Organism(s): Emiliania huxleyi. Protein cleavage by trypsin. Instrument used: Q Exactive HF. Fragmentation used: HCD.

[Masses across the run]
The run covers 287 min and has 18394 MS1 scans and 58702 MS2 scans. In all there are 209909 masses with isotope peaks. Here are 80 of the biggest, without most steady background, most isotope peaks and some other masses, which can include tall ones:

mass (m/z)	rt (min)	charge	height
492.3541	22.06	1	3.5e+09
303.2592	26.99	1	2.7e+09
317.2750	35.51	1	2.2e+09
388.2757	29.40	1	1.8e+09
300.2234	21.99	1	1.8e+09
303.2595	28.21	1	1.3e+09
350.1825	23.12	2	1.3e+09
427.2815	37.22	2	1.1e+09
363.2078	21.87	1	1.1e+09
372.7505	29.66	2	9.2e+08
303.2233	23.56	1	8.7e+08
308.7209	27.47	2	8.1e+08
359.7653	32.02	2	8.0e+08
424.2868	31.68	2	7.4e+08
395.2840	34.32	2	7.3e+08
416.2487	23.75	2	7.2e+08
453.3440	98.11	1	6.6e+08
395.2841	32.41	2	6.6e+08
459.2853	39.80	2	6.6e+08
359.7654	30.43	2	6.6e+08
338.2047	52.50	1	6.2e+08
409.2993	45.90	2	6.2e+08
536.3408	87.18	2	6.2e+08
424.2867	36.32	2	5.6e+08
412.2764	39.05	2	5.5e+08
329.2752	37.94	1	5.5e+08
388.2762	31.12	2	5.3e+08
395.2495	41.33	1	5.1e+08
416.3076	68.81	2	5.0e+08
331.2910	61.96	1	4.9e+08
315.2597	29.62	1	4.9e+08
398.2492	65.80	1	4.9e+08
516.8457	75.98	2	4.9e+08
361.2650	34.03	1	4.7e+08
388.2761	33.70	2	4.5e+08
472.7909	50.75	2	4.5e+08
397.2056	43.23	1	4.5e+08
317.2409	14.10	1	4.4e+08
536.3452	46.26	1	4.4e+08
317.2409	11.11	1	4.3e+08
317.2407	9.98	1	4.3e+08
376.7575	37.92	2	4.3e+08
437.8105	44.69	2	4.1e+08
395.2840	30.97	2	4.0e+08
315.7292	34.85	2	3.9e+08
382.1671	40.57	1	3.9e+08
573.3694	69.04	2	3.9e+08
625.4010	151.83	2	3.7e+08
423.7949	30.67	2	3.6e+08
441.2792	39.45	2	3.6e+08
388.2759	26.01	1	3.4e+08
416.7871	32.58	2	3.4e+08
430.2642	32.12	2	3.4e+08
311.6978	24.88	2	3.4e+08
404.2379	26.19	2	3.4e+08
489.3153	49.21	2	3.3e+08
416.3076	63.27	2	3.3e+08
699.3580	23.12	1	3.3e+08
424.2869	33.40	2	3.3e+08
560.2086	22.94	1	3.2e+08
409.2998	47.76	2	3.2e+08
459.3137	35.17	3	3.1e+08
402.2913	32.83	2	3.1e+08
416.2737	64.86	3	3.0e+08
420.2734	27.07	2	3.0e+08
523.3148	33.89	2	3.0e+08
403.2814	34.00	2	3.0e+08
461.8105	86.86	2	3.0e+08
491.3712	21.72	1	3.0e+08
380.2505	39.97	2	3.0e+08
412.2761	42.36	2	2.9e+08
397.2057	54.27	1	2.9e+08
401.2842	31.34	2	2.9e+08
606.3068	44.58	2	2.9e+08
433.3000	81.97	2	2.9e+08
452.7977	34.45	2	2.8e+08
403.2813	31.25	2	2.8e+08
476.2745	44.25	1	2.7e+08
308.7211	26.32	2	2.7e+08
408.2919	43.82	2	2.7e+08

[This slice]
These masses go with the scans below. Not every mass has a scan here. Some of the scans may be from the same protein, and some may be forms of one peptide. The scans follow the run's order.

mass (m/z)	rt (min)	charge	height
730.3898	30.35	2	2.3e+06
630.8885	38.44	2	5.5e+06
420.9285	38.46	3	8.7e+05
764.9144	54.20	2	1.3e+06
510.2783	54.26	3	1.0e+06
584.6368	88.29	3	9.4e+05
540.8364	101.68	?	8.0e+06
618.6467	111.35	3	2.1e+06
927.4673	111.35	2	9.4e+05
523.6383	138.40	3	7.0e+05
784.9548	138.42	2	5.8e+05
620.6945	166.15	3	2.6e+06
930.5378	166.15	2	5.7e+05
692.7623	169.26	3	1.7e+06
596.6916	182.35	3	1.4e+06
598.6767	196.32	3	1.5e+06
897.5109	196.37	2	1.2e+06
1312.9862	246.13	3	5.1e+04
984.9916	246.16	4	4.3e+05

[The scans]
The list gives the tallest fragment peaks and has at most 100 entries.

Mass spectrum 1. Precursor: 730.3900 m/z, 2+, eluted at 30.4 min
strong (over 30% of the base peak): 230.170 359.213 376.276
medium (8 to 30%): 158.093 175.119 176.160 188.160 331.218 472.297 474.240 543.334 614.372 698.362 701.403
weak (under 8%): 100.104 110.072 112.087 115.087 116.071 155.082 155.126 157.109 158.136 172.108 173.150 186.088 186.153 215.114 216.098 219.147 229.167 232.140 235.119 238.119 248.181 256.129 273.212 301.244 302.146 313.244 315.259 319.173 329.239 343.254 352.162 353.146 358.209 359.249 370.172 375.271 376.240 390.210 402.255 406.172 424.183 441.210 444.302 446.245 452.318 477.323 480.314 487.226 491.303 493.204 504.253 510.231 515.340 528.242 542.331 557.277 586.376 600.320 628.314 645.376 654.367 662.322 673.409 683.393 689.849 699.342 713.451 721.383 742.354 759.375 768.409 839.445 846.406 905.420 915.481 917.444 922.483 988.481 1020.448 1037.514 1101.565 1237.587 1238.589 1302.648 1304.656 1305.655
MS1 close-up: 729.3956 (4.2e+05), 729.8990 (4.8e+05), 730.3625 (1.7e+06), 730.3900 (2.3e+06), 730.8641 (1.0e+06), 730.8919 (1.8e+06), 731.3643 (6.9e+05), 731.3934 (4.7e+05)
Best match: (+229.16)-ELAASPGTNASGR
Estimated probability: 99%
Peak identities: whole tag (230.170) | b1 (359.213) | a1 (331.218) | b3 (543.334) | b2 (472.297) | b4 (614.372) | b5 (701.403) | y1 (175.119) | y1-NH3 (158.093) | y11 (988.481) | a2 (444.302) | y10 (917.444) | y8 (759.375) | y12 (1101.565) | y9 (846.406) | b5-H2O (683.393) | y8-NH3 (742.354) | y4 (390.210) | internal ASP-H2O (238.119) | internal PGTNA (441.210) | internal PGTN (370.172) | a3 (515.340) | a5 (673.409) | internal ASP (256.129) | y3-NH3 (302.146) | y3 (319.173) | imm R-NH3 (112.087) | y5-NH3 (487.226) | a4 (586.376) | y2 (232.140) | precursor-H2O^2+ (721.383) | internal PG (155.082) | y2-NH3 (215.114) | y5 (504.253) | y7 (662.322) | internal PGTNAS (528.242) | internal TN (216.098) | internal NA (186.088) | y1-H2O (157.109)

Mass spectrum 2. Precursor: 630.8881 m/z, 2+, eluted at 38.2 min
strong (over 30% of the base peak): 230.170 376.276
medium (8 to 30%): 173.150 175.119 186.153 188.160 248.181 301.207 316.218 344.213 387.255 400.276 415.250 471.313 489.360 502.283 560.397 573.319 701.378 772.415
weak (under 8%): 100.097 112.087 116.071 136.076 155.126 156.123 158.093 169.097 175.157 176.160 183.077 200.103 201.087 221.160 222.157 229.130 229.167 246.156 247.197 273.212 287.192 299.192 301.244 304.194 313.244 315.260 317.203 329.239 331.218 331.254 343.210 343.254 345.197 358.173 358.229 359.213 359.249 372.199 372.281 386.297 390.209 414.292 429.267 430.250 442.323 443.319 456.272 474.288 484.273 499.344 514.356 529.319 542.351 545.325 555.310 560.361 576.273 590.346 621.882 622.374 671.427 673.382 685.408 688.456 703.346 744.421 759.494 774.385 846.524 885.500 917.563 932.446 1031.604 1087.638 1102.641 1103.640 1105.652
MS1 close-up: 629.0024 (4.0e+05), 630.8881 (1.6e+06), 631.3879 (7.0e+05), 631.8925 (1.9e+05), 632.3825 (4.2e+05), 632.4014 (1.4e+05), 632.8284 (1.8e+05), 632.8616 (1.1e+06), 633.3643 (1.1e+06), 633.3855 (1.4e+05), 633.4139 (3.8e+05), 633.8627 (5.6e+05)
Best match: (+229.16)-NASAQALK(+229.16)
Estimated probability: 99%
Peak identities: whole tag (230.170) | y1 (376.276) | b1 (344.213) | b2 (415.250) | b5 (701.378) | y2 (489.360) | b3 (502.283) | y3 (560.397) | a2 (387.255) | b6 (772.415) | b4 (573.319) | a1 (316.218) | y6 (846.524) | b7 (885.500) | y7 (917.563) | y4 (688.456) | a4 (545.325) | precursor-NH3^2+ (622.374) | a3 (474.288) | y5 (759.494) | y4-NH3 (671.427) | b3-H2O (484.273) | a5 (673.382) | b4-H2O (555.310) | a6 (744.421) | precursor-H2O^2+ (621.882) | y1-NH3 (359.249) | internal ASAQ (358.173)

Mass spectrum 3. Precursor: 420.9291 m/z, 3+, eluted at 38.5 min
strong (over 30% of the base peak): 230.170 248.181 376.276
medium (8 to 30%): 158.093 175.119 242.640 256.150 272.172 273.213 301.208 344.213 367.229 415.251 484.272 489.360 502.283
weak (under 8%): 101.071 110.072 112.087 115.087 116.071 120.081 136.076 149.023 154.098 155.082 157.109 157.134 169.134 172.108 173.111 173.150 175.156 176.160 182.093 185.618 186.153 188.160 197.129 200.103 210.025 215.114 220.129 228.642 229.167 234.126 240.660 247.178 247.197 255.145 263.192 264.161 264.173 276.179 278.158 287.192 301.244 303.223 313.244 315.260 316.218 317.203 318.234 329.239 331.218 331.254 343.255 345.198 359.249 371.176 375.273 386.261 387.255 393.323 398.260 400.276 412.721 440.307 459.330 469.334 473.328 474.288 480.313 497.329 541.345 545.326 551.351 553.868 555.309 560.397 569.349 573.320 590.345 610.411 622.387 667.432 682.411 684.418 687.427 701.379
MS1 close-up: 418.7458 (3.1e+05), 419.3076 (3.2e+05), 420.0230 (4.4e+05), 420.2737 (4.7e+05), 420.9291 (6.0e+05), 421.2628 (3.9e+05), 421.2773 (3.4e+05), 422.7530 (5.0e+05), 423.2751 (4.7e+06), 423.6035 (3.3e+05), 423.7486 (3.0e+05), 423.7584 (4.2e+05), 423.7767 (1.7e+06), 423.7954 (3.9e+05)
The same neutral mass as scan 2, at another charge and at about the same time. The peaks in common include that scan's b1, b2, b3, b4, b5, y1, y2 and y3.
Best match: (+229.16)-NASAQALK(+229.16)
Estimated probability: 99%
Peak identities: whole tag (230.170) | y1 (376.276) | b3-H2O (484.272) | y2 (489.360) | b3 (502.283) | b2 (415.251) | b1 (344.213) | b4 (573.320) | y3 (560.397) | a2 (387.255) | b5 (701.379) | a3 (474.288) | imm Q (101.071) | b4-H2O (555.309) | y1-NH3 (359.249) | a4 (545.326) | a1 (316.218)

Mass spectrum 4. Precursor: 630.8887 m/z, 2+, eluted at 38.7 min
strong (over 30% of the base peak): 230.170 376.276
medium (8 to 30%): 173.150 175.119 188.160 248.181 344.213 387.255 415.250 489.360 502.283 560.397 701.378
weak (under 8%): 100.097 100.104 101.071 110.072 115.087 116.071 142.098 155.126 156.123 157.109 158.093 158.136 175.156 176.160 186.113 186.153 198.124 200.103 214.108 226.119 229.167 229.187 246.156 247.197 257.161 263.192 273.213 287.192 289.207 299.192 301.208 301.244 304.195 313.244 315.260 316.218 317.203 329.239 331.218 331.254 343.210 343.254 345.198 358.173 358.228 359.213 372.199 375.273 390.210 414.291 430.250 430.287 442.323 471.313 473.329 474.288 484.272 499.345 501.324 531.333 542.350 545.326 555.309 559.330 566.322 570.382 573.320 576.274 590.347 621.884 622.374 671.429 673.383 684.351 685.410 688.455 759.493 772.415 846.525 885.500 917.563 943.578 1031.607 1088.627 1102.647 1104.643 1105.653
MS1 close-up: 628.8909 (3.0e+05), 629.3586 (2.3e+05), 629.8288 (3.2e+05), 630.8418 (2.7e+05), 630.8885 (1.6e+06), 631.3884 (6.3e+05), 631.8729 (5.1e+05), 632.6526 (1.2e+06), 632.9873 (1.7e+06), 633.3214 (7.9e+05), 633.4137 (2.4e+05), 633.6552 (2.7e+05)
The same precursor as scan 2. Shared peaks include that scan's b7, y1, y2, y3, y4, y5, y6 and y7.
Best match: (+229.16)-NASAQALK(+229.16)
Estimated probability: 99%
Peak identities: whole tag (230.170) | y1 (376.276) | b1 (344.213) | y2 (489.360) | b2 (415.250) | b5 (701.378) | b3 (502.283) | y3 (560.397) | a2 (387.255) | a1 (316.218) | b4 (573.320) | b6 (772.415) | b7 (885.500) | y7 (917.563) | a4 (545.326) | y6 (846.525) | y5 (759.493) | a3 (474.288) | precursor-NH3^2+ (622.374) | b3-H2O (484.272) | y4 (688.455) | b4-H2O (555.309) | a5 (673.383) | y4-NH3 (671.429) | precursor-H2O^2+ (621.884) | internal ASAQ (358.173) | imm Q (101.071) | b5-NH3 (684.351)

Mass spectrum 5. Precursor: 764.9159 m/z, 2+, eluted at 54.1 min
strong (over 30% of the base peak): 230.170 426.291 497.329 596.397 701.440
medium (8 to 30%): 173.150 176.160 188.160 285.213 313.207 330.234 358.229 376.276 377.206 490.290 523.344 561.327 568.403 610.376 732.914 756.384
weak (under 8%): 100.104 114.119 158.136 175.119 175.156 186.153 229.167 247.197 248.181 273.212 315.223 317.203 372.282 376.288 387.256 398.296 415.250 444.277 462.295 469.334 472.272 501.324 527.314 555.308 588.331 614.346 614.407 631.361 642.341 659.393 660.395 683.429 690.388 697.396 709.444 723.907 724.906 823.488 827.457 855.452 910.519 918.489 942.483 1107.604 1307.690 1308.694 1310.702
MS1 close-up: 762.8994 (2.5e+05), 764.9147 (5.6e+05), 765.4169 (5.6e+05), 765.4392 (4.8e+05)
Best match: (+229.16)-QGGM(+15.99)SNVSFK(+229.16)
Estimated probability: 98%
Peak identities: whole tag (230.170) | precursor-CH4SO^2+ (732.914) | y1 (376.276) | b1 (358.229) | a1 (330.234) | y3 (610.376) | y2 (523.344) | b6-CH4SO (756.384) | b2 (415.250) | b3 (472.272) | b7-CH4SO (855.452) | y9-CH4SO (1107.604) | b8-CH4SO (942.483) | y4 (709.444) | a3 (444.277) | y5 (823.488) | y6 (910.519) | b4-CH4SO (555.308) | a2 (387.256) | b5-CH4SO (642.341)

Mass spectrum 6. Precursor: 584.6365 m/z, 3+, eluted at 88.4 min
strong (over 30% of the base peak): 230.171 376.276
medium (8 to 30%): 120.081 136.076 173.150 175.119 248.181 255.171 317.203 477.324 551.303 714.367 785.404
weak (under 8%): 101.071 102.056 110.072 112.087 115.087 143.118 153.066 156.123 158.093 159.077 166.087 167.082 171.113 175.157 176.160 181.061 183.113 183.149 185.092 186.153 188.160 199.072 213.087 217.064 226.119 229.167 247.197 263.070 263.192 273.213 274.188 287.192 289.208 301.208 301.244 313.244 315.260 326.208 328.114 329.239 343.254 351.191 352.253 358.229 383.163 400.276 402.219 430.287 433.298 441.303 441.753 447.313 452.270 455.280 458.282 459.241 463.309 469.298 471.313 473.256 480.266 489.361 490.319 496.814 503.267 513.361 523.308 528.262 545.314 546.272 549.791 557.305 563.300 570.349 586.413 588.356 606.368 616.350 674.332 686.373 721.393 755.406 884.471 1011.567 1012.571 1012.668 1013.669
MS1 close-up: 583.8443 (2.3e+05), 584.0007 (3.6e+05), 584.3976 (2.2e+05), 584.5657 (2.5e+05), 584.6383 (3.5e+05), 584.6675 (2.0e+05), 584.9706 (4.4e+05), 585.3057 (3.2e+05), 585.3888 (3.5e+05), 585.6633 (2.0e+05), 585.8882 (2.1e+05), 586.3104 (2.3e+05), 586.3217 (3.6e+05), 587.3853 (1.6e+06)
Best match: (+229.16)-SYAYAVM(+15.99)DETK(+229.16)
Estimated probability: 99%
Peak identities: whole tag (230.171) | y1 (376.276) | b3 (551.303) | imm Y (136.076) | y2 (477.324) | b4 (714.367) | b5 (785.404) | b1 (317.203) | b2 (480.266) | y3 (606.368) | y3-H2O (588.356) | y4 (721.393) | a4 (686.373) | a3 (523.308) | precursor-CH4SO^3+ (563.300) | imm E (102.056) | a2 (452.270) | b6 (884.471) | a1 (289.208)

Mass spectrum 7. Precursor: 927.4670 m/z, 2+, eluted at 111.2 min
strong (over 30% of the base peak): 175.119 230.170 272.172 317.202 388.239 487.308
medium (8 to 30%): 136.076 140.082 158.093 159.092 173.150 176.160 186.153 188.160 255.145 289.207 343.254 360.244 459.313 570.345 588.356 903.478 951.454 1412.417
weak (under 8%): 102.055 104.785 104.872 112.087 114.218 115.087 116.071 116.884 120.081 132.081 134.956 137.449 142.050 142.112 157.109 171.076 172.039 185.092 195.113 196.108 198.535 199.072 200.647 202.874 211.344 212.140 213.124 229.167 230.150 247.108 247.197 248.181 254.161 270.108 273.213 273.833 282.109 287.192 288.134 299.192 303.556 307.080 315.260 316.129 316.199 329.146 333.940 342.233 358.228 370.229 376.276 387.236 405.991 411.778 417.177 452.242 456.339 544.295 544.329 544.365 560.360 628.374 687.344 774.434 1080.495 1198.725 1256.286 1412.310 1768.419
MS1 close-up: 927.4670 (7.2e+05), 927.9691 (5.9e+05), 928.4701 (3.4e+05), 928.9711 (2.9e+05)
Best match: (+229.16)-SAVTWEYTSAAGEPR
Estimated probability: 99%
Peak identities: y2 (272.172) | whole tag (230.170) | b2 (388.239) | b1 (317.202) | y1 (175.119) | b3 (487.308) | y2-NH3 (255.145) | a2 (360.244) | b6 (903.478) | b4 (588.356) | a1 (289.207) | a3 (459.313) | y1-NH3 (158.093) | y9 (951.454) | imm Y (136.076) | imm W (159.092) | b4-H2O (570.345) | b2-H2O (370.229) | imm R-NH3 (112.087) | internal WE (316.129) | internal TW (288.134) | internal TWE (417.177) | y1-H2O (157.109) | y10 (1080.495) | y2-H2O (254.161) | b5 (774.434) | a4 (560.360) | imm E (102.055) | internal AAGE (329.146) | y7 (687.344)

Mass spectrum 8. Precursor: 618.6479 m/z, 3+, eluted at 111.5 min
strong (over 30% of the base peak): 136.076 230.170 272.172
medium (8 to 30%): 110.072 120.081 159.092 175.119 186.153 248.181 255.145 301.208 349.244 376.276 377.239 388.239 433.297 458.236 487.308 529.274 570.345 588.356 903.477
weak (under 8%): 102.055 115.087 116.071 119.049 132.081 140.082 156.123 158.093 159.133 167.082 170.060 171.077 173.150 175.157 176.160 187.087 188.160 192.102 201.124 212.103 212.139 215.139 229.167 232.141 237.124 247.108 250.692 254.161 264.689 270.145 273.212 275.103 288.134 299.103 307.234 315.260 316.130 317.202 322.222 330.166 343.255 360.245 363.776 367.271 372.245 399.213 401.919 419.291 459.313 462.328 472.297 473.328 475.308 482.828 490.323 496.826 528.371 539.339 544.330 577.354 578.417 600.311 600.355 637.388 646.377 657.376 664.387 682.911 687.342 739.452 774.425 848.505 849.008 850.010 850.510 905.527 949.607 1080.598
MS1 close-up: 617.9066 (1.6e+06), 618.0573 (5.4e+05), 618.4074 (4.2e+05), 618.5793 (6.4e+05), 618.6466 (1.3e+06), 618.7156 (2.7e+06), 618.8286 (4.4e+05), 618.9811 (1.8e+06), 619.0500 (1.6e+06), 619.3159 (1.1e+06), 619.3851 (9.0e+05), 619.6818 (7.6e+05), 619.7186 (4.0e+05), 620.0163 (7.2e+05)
The same neutral mass as scan 7, in a different charge state and at about the same time. Shared peaks include that scan's b1, b2, b3, b4, b6, y1, y2 and y7.
Best match: (+229.16)-SAVTWEYTSAAGEPR
Estimated probability: 99%
Peak identities: whole tag (230.170) | imm Y (136.076) | y2 (272.172) | imm W (159.092) | b4 (588.356) | b3 (487.308) | y1 (175.119) | b2 (388.239) | y2-NH3 (255.145) | b4-H2O (570.345) | b6 (903.477) | y5 (529.274) | y4 (458.236) | b1 (317.202) | y7 (687.342) | y6 (600.311) | imm E (102.055) | y1-NH3 (158.093) | a2 (360.245) | y2-H2O (254.161) | a3 (459.313)

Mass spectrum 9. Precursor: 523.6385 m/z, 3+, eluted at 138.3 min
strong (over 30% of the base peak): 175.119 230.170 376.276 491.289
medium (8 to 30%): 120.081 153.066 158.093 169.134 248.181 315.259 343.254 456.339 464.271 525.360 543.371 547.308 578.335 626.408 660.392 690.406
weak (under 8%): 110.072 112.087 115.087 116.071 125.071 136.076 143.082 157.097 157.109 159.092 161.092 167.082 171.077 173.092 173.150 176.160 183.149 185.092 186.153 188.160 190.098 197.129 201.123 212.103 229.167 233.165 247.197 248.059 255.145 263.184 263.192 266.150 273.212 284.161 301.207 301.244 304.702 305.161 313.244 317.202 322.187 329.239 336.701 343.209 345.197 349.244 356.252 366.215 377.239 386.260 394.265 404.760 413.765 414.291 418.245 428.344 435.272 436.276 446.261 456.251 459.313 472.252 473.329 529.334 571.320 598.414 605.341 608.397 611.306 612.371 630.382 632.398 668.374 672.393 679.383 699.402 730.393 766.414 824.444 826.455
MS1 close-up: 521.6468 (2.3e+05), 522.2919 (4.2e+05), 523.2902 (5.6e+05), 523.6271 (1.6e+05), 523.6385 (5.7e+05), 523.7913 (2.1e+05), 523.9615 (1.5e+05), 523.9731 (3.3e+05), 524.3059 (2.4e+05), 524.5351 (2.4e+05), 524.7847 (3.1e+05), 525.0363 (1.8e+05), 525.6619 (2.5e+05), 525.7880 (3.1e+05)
Best match: (+229.16)-LLSM(+15.99)ISTSDK(+229.16)
Estimated probability: 95%
Peak identities: whole tag (230.170) | y1 (376.276) | b3-H2O (525.360) | b1 (343.254) | b2 (456.339) | b3 (543.371) | b4 (690.406) | y3 (578.335) | a1 (315.259) | b4-CH4SO (626.408) | y4 (679.383) | b4-H2O (672.393) | y5 (766.414) | a2 (428.344)

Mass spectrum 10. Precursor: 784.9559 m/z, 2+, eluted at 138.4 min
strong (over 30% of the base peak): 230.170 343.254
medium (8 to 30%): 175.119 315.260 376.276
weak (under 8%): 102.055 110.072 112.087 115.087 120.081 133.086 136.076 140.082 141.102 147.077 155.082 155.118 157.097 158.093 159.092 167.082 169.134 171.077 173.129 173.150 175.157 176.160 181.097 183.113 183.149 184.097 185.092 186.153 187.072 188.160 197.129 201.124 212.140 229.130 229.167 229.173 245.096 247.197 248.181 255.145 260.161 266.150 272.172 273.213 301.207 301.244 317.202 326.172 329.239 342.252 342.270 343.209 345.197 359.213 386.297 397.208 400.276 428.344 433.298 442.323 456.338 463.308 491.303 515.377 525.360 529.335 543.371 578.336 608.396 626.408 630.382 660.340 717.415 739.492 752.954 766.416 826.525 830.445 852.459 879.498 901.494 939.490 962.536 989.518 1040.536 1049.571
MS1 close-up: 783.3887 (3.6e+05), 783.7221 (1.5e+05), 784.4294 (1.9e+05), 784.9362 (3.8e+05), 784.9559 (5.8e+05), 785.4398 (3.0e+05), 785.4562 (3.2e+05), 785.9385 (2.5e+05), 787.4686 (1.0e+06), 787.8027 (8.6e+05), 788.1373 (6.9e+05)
Same neutral mass as scan 9, at another charge and at about the same time. Shared peaks include that scan's b1, b2, b3, y1, y3 and y5.
Best match: (+229.16)-LLSM(+15.99)ISTSDK(+229.16)
Estimated probability: 90%
Peak identities: whole tag (230.170) | b1 (343.254) | y1 (376.276) | a1 (315.260) | b2 (456.338) | b3 (543.371) | precursor-CH4SO^2+ (752.954) | b4-CH4SO (626.408) | y5 (766.416) | a3 (515.377) | y3 (578.336) | y8-CH4SO (1049.571) | a2 (428.344) | y2 (491.303) | b5-CH4SO (739.492) | b3-H2O (525.360) | y7-CH4SO (962.536) | b6-CH4SO (826.525) | y6 (879.498)
Further peaks fit a co-eluting peptide: (+229.16)-LWTSPSPVEAPR (2+, m/z 784.94): y1 (175.119) | y2 (272.172) | y3 (343.209) | b2 (529.335) | b3 (630.382) | b4 (717.415) | y8 (852.459) | b6 (901.494) | y9 (939.490) | y10 (1040.536)

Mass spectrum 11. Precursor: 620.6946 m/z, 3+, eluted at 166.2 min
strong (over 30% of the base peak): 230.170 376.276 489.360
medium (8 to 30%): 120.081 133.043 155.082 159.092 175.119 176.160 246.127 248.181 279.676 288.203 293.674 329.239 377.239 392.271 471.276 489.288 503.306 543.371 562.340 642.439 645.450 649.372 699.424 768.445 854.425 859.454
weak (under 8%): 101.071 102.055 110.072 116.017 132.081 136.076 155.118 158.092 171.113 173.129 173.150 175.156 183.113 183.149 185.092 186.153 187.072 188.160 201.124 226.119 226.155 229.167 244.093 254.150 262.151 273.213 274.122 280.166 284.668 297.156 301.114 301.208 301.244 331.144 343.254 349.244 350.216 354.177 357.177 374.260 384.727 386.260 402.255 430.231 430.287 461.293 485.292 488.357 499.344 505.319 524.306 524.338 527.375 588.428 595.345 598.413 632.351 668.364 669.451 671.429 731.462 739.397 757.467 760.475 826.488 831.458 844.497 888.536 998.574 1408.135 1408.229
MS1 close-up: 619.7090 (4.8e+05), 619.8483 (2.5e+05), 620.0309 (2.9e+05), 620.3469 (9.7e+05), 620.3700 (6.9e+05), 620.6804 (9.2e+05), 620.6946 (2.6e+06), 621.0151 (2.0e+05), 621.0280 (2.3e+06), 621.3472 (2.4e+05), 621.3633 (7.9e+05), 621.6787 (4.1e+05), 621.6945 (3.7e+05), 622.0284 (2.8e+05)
Best match: (+229.16)-ATSPLC(+57.02)IGADGVIK(+229.16)
Estimated probability: 99%
Peak identities: y1 (376.276) | whole tag (230.170) | y2 (489.360) | b3 (489.288) | b5 (699.424) | b3-H2O (471.276) | imm C(cam) (133.043) | y4 (645.450) | b6 (859.454) | b1 (301.208) | a5 (671.429) | y3 (588.428) | b2 (402.255) | a6 (831.458) | internal GAD (244.093) | internal IGAD (357.177) | internal C(+57.02)IG (331.144) | a1 (273.213) | a3 (461.293) | y7 (888.536) | a2 (374.260) | internal GADG (301.114) | y5 (760.475)

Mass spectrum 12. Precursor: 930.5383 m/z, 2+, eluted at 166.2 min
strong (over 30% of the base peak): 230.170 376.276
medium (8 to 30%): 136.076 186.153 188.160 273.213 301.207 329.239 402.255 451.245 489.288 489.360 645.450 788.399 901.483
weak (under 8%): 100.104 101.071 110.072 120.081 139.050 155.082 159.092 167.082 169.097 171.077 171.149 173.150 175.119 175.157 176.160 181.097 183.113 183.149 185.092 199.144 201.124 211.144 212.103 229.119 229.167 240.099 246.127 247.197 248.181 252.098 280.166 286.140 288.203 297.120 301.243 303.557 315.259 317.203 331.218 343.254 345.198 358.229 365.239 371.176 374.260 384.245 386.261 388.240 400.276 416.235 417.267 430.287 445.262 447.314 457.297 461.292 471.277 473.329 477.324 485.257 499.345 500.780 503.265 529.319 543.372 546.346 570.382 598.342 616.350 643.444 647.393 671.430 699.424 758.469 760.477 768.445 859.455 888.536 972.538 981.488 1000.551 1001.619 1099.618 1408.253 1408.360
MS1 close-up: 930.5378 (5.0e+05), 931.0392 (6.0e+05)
The same neutral mass as scan 11, at another charge and at about the same time. Shared peaks include that scan's b3, b5, b6, y1, y2, y4, y5 and y7.
Best match: (+229.16)-ATSPLC(+57.02)IGADGVIK(+229.16)
Estimated probability: 99%
Peak identities: whole tag (230.170) | y1 (376.276) | y4 (645.450) | b1 (301.207) | b2 (402.255) | y2 (489.360) | a1 (273.213) | b3 (489.288) | a3 (461.292) | b6 (859.455) | a2 (374.260) | b3-H2O (471.277) | b5 (699.424) | y7 (888.536) | internal PLC(+57.02) (371.176) | y8 (1001.619) | internal TSP (286.140) | a5 (671.430) | b7 (972.538) | b2-H2O (384.245) | y5 (760.477)

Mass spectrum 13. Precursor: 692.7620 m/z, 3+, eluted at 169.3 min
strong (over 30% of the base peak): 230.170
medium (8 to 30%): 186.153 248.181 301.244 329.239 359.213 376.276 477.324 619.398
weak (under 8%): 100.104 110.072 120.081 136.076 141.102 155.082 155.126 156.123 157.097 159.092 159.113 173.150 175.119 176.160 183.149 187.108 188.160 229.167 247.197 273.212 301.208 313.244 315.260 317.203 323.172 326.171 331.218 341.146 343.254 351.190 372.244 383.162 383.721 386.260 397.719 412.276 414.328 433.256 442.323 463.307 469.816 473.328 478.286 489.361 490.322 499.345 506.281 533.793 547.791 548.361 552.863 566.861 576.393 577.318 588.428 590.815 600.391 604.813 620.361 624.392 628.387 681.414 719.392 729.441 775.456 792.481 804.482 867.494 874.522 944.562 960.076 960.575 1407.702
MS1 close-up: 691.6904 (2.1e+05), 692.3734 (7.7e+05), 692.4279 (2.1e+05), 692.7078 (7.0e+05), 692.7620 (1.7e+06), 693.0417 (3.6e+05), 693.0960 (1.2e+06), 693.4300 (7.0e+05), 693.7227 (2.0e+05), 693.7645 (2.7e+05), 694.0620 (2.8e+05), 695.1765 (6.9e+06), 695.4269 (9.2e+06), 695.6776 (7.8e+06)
Best match: (+229.16)-VLGEFK(+229.16)PLDAATK(+229.16)
Estimated probability: 99%
Peak identities: whole tag (230.170) | y1 (376.276) | b1 (329.239) | a1 (301.244) | y4 (619.398) | y2 (477.324) | imm F (120.081) | y7 (944.562) | b2 (442.323) | b4 (628.387) | y3 (548.361) | b6^2+ (566.861) | a4 (600.391) | b9^2+ (729.441) | b3 (499.345) | y12^2+ (874.522) | internal PLD (326.171) | b5 (775.456) | a2 (414.328)

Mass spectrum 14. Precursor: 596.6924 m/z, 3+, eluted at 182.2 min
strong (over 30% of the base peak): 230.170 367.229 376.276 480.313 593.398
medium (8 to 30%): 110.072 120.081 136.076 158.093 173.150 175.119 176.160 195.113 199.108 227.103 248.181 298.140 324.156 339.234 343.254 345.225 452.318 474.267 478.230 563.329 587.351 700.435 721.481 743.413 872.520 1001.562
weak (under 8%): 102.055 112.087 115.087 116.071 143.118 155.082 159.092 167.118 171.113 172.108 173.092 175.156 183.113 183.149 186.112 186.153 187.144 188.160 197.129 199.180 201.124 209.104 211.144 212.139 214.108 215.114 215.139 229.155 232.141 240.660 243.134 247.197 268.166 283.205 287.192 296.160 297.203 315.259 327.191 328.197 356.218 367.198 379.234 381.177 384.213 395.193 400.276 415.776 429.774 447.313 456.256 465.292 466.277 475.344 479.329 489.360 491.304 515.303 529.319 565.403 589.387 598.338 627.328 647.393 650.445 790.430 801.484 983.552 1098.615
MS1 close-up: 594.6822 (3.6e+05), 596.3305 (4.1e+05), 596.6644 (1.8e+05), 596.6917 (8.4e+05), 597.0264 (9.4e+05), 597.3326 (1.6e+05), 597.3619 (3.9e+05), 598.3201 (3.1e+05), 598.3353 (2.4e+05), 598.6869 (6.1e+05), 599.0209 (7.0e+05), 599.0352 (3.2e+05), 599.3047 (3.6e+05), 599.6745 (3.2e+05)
Best match: (+229.16)-HILPPEATLLELGR
Estimated probability: 99%
Peak identities: b1 (367.229) | whole tag (230.170) | b2 (480.313) | b3 (593.398) | imm H (110.072) | y3 (345.225) | internal PP (195.113) | internal PE (227.103) | y5 (587.351) | a1 (339.234) | y1 (175.119) | internal PE-CO (199.108) | a2 (452.318) | internal PPE (324.156) | y8 (872.520) | y4 (474.267) | internal PEA (298.140) | y1-NH3 (158.093) | y6 (700.435) | y9 (1001.562) | y10 (1098.615) | internal PPEA (395.193) | y2 (232.141) | internal TL (215.139) | imm E (102.055) | y7 (801.484) | internal TL-CO (187.144) | internal LE (243.134) | a3 (565.403) | y2-NH3 (215.114) | y3-NH3 (328.197) | internal PP-CO (167.118) | b3^2+ (297.203) | internal LG (171.113) | y11^2+ (598.338) | y9-H2O (983.552) | internal LP-CO (183.149) | y4-H2O (456.256) | internal TL-H2O (197.129) | internal LG-CO (143.118) | imm R-NH3 (112.087) | internal AT (173.092) | internal LLE (356.218) | b2^2+ (240.660) | internal AT-H2O (155.082) | internal LP (211.144)

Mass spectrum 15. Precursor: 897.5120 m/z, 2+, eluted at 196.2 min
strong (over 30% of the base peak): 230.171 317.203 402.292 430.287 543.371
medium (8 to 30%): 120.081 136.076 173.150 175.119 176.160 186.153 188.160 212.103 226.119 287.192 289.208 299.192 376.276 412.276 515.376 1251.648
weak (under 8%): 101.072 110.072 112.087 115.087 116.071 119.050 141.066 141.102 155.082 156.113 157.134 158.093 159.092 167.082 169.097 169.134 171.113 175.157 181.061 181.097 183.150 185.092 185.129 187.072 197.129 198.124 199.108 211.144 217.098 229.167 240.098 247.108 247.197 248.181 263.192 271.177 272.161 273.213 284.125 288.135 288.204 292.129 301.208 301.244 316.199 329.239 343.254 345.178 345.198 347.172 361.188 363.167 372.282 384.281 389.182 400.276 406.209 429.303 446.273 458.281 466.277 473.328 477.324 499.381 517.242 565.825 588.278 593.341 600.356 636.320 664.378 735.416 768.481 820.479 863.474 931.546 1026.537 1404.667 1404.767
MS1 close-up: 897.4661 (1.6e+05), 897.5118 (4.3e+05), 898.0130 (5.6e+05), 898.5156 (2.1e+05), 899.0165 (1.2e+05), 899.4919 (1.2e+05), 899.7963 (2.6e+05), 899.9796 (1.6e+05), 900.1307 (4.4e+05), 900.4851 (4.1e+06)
Best match: (+229.16)-SILPQYQAAFSALR
Estimated probability: 99%
Peak identities: whole tag (230.171) | b1 (317.203) | b2 (430.287) | b3 (543.371) | a2 (402.292) | imm Y (136.076) | y1 (175.119) | a1 (289.208) | internal PQ (226.119) | b2-H2O (412.276) | imm F (120.081) | y11 (1251.648) | a3 (515.376) | b5 (768.481) | internal LP-CO (183.150) | y1-NH3 (158.093) | internal PQYQ (517.242) | internal PQY (389.182) | y9 (1026.537) | internal QY (292.129) | internal LP (211.144) | y4 (446.273) | y2-NH3 (271.177) | internal AL-CO (157.134) | imm Q (101.072) | y2 (288.204) | y7 (735.416) | y6 (664.378) | internal AL (185.129) | y5 (593.341) | y8 (863.474) | internal PQYQA (588.278) | internal YQA (363.167) | b6 (931.546) | internal PQ-CO (198.124) | imm R-NH3 (112.087) | internal SAL (272.161)

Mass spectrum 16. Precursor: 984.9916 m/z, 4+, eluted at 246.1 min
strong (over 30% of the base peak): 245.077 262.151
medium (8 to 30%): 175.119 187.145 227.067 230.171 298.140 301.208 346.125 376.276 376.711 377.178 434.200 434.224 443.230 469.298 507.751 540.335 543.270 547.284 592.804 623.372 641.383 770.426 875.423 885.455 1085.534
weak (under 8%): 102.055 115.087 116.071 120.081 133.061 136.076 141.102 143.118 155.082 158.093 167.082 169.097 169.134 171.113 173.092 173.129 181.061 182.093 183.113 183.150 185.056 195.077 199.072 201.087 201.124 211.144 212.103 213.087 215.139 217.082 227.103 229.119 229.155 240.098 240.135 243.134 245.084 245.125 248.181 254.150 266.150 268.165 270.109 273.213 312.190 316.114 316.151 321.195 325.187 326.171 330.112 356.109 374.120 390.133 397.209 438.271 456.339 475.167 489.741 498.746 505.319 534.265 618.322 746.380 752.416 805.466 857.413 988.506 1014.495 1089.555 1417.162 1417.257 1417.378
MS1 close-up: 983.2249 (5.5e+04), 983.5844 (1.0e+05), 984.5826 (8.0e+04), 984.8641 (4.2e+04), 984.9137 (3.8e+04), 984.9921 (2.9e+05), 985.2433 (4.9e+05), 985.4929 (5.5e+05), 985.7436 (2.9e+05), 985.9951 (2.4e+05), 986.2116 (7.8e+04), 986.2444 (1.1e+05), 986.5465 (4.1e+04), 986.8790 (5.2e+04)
Best match: (+229.16)-APAATEDEAVESIATLC(+57.02)GTEM(+15.99)AVTLATLEQAIGDSR
Estimated probability: 99%
Peak identities: y2 (262.151) | internal ED (245.077) | b4 (540.335) | y4 (434.200) | b1 (301.208) | b5 (641.383) | b6 (770.426) | whole tag (230.171) | b3 (469.298) | b9 (1085.534) | y1 (175.119) | internal TED (346.125) | y5 (547.284) | y3 (377.178) | y8 (875.423) | internal TL-CO (187.145) | internal VES-H2O (298.140) | internal ED-H2O (227.067) | b5-H2O (623.372) | b7 (885.455) | y1-NH3 (158.093) | y6 (618.322) | internal TL (215.139) | internal DEA (316.114) | internal AV-CO (143.118) | internal SI (201.124) | b8 (1014.495) | y2-NH3 (245.125) | imm E (102.055) | internal VE (229.119) | internal ES-H2O (199.072) | a1 (273.213) | internal TEDE (475.167) | internal AT-H2O (155.082) | internal AT (173.092) | internal ES (217.082) | internal EA (201.087) | internal AV (171.113) | internal SI-CO (173.129) | internal PA (169.097) | internal LE (243.134) | internal EDE-H2O (356.109) | y7 (746.380) | y9 (988.506) | internal EDE (374.120) | b6-H2O (752.416) | internal SI-H2O (183.113) | y8-H2O (857.413) | y10 (1089.555) | internal PA-CO (141.102) | internal PAA (240.135) | internal VES (316.151)

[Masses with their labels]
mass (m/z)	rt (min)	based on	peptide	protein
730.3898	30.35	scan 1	(+229.16)-ELAASPGTNASGR	Acetyl-CoA carboxylase (A0A7S3S6L0)
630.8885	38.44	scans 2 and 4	(+229.16)-NASAQALK(+229.16)	Acetyl-CoA carboxylase (A0A7S3S6L0)
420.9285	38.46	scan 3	(+229.16)-NASAQALK(+229.16)	Acetyl-CoA carboxylase (A0A7S3S6L0)
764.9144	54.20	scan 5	(+229.16)-QGGM(+15.99)SNVSFK(+229.16)	Acetyl-CoA carboxylase (A0A7S3S6L0)
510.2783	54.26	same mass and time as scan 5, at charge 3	(+229.16)-QGGM(+15.99)SNVSFK(+229.16)	Acetyl-CoA carboxylase (A0A7S3S6L0)
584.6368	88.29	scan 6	(+229.16)-SYAYAVM(+15.99)DETK(+229.16)	Acetyl-CoA carboxylase (A0A7S3S6L0)
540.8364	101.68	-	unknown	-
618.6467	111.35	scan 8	(+229.16)-SAVTWEYTSAAGEPR	Acetyl-CoA carboxylase (A0A7S3S6L0)
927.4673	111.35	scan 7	(+229.16)-SAVTWEYTSAAGEPR	Acetyl-CoA carboxylase (A0A7S3S6L0)
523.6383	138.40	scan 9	(+229.16)-LLSM(+15.99)ISTSDK(+229.16)	Acetyl-CoA carboxylase (A0A7S3S6L0)
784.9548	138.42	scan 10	(+229.16)-LLSM(+15.99)ISTSDK(+229.16)	Acetyl-CoA carboxylase (A0A7S3S6L0)
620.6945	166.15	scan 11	(+229.16)-ATSPLC(+57.02)IGADGVIK(+229.16)	Acetyl-CoA carboxylase (A0A7S3S6L0)
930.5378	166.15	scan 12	(+229.16)-ATSPLC(+57.02)IGADGVIK(+229.16)	Acetyl-CoA carboxylase (A0A7S3S6L0)
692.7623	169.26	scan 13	(+229.16)-VLGEFK(+229.16)PLDAATK(+229.16)	Acetyl-CoA carboxylase (A0A7S3S6L0)
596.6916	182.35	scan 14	(+229.16)-HILPPEATLLELGR	Acetyl-CoA carboxylase (A0A7S3S6L0)
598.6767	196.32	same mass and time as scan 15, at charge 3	(+229.16)-SILPQYQAAFSALR	Acetyl-CoA carboxylase (A0A7S3S6L0)
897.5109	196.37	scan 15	(+229.16)-SILPQYQAAFSALR	Acetyl-CoA carboxylase (A0A7S3S6L0)
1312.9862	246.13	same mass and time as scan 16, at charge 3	(+229.16)-APAATEDEAVESIATLC(+57.02)GTEM(+15.99)AVTLATLEQAIGDSR	Acetyl-CoA carboxylase (A0A7S3S6L0)
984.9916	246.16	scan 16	(+229.16)-APAATEDEAVESIATLC(+57.02)GTEM(+15.99)AVTLATLEQAIGDSR	Acetyl-CoA carboxylase (A0A7S3S6L0)

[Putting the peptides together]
- Scans 1, 2, 3, 4, 5, 6, 7, 8, 9, 10, 11, 12, 13, 14, 15 and 16: 11 peptides of Acetyl-CoA carboxylase (EHUX00137_LOCUS14817, A0A7S3S6L0). These scans cover residues 1027-1036, 1053-1062, 1072-1086, 1129-1149, 1161-1173, 1184-1194, 1252-1265, 1307-1342, 1355-1368 and 1372-1385 of its 2165 residues.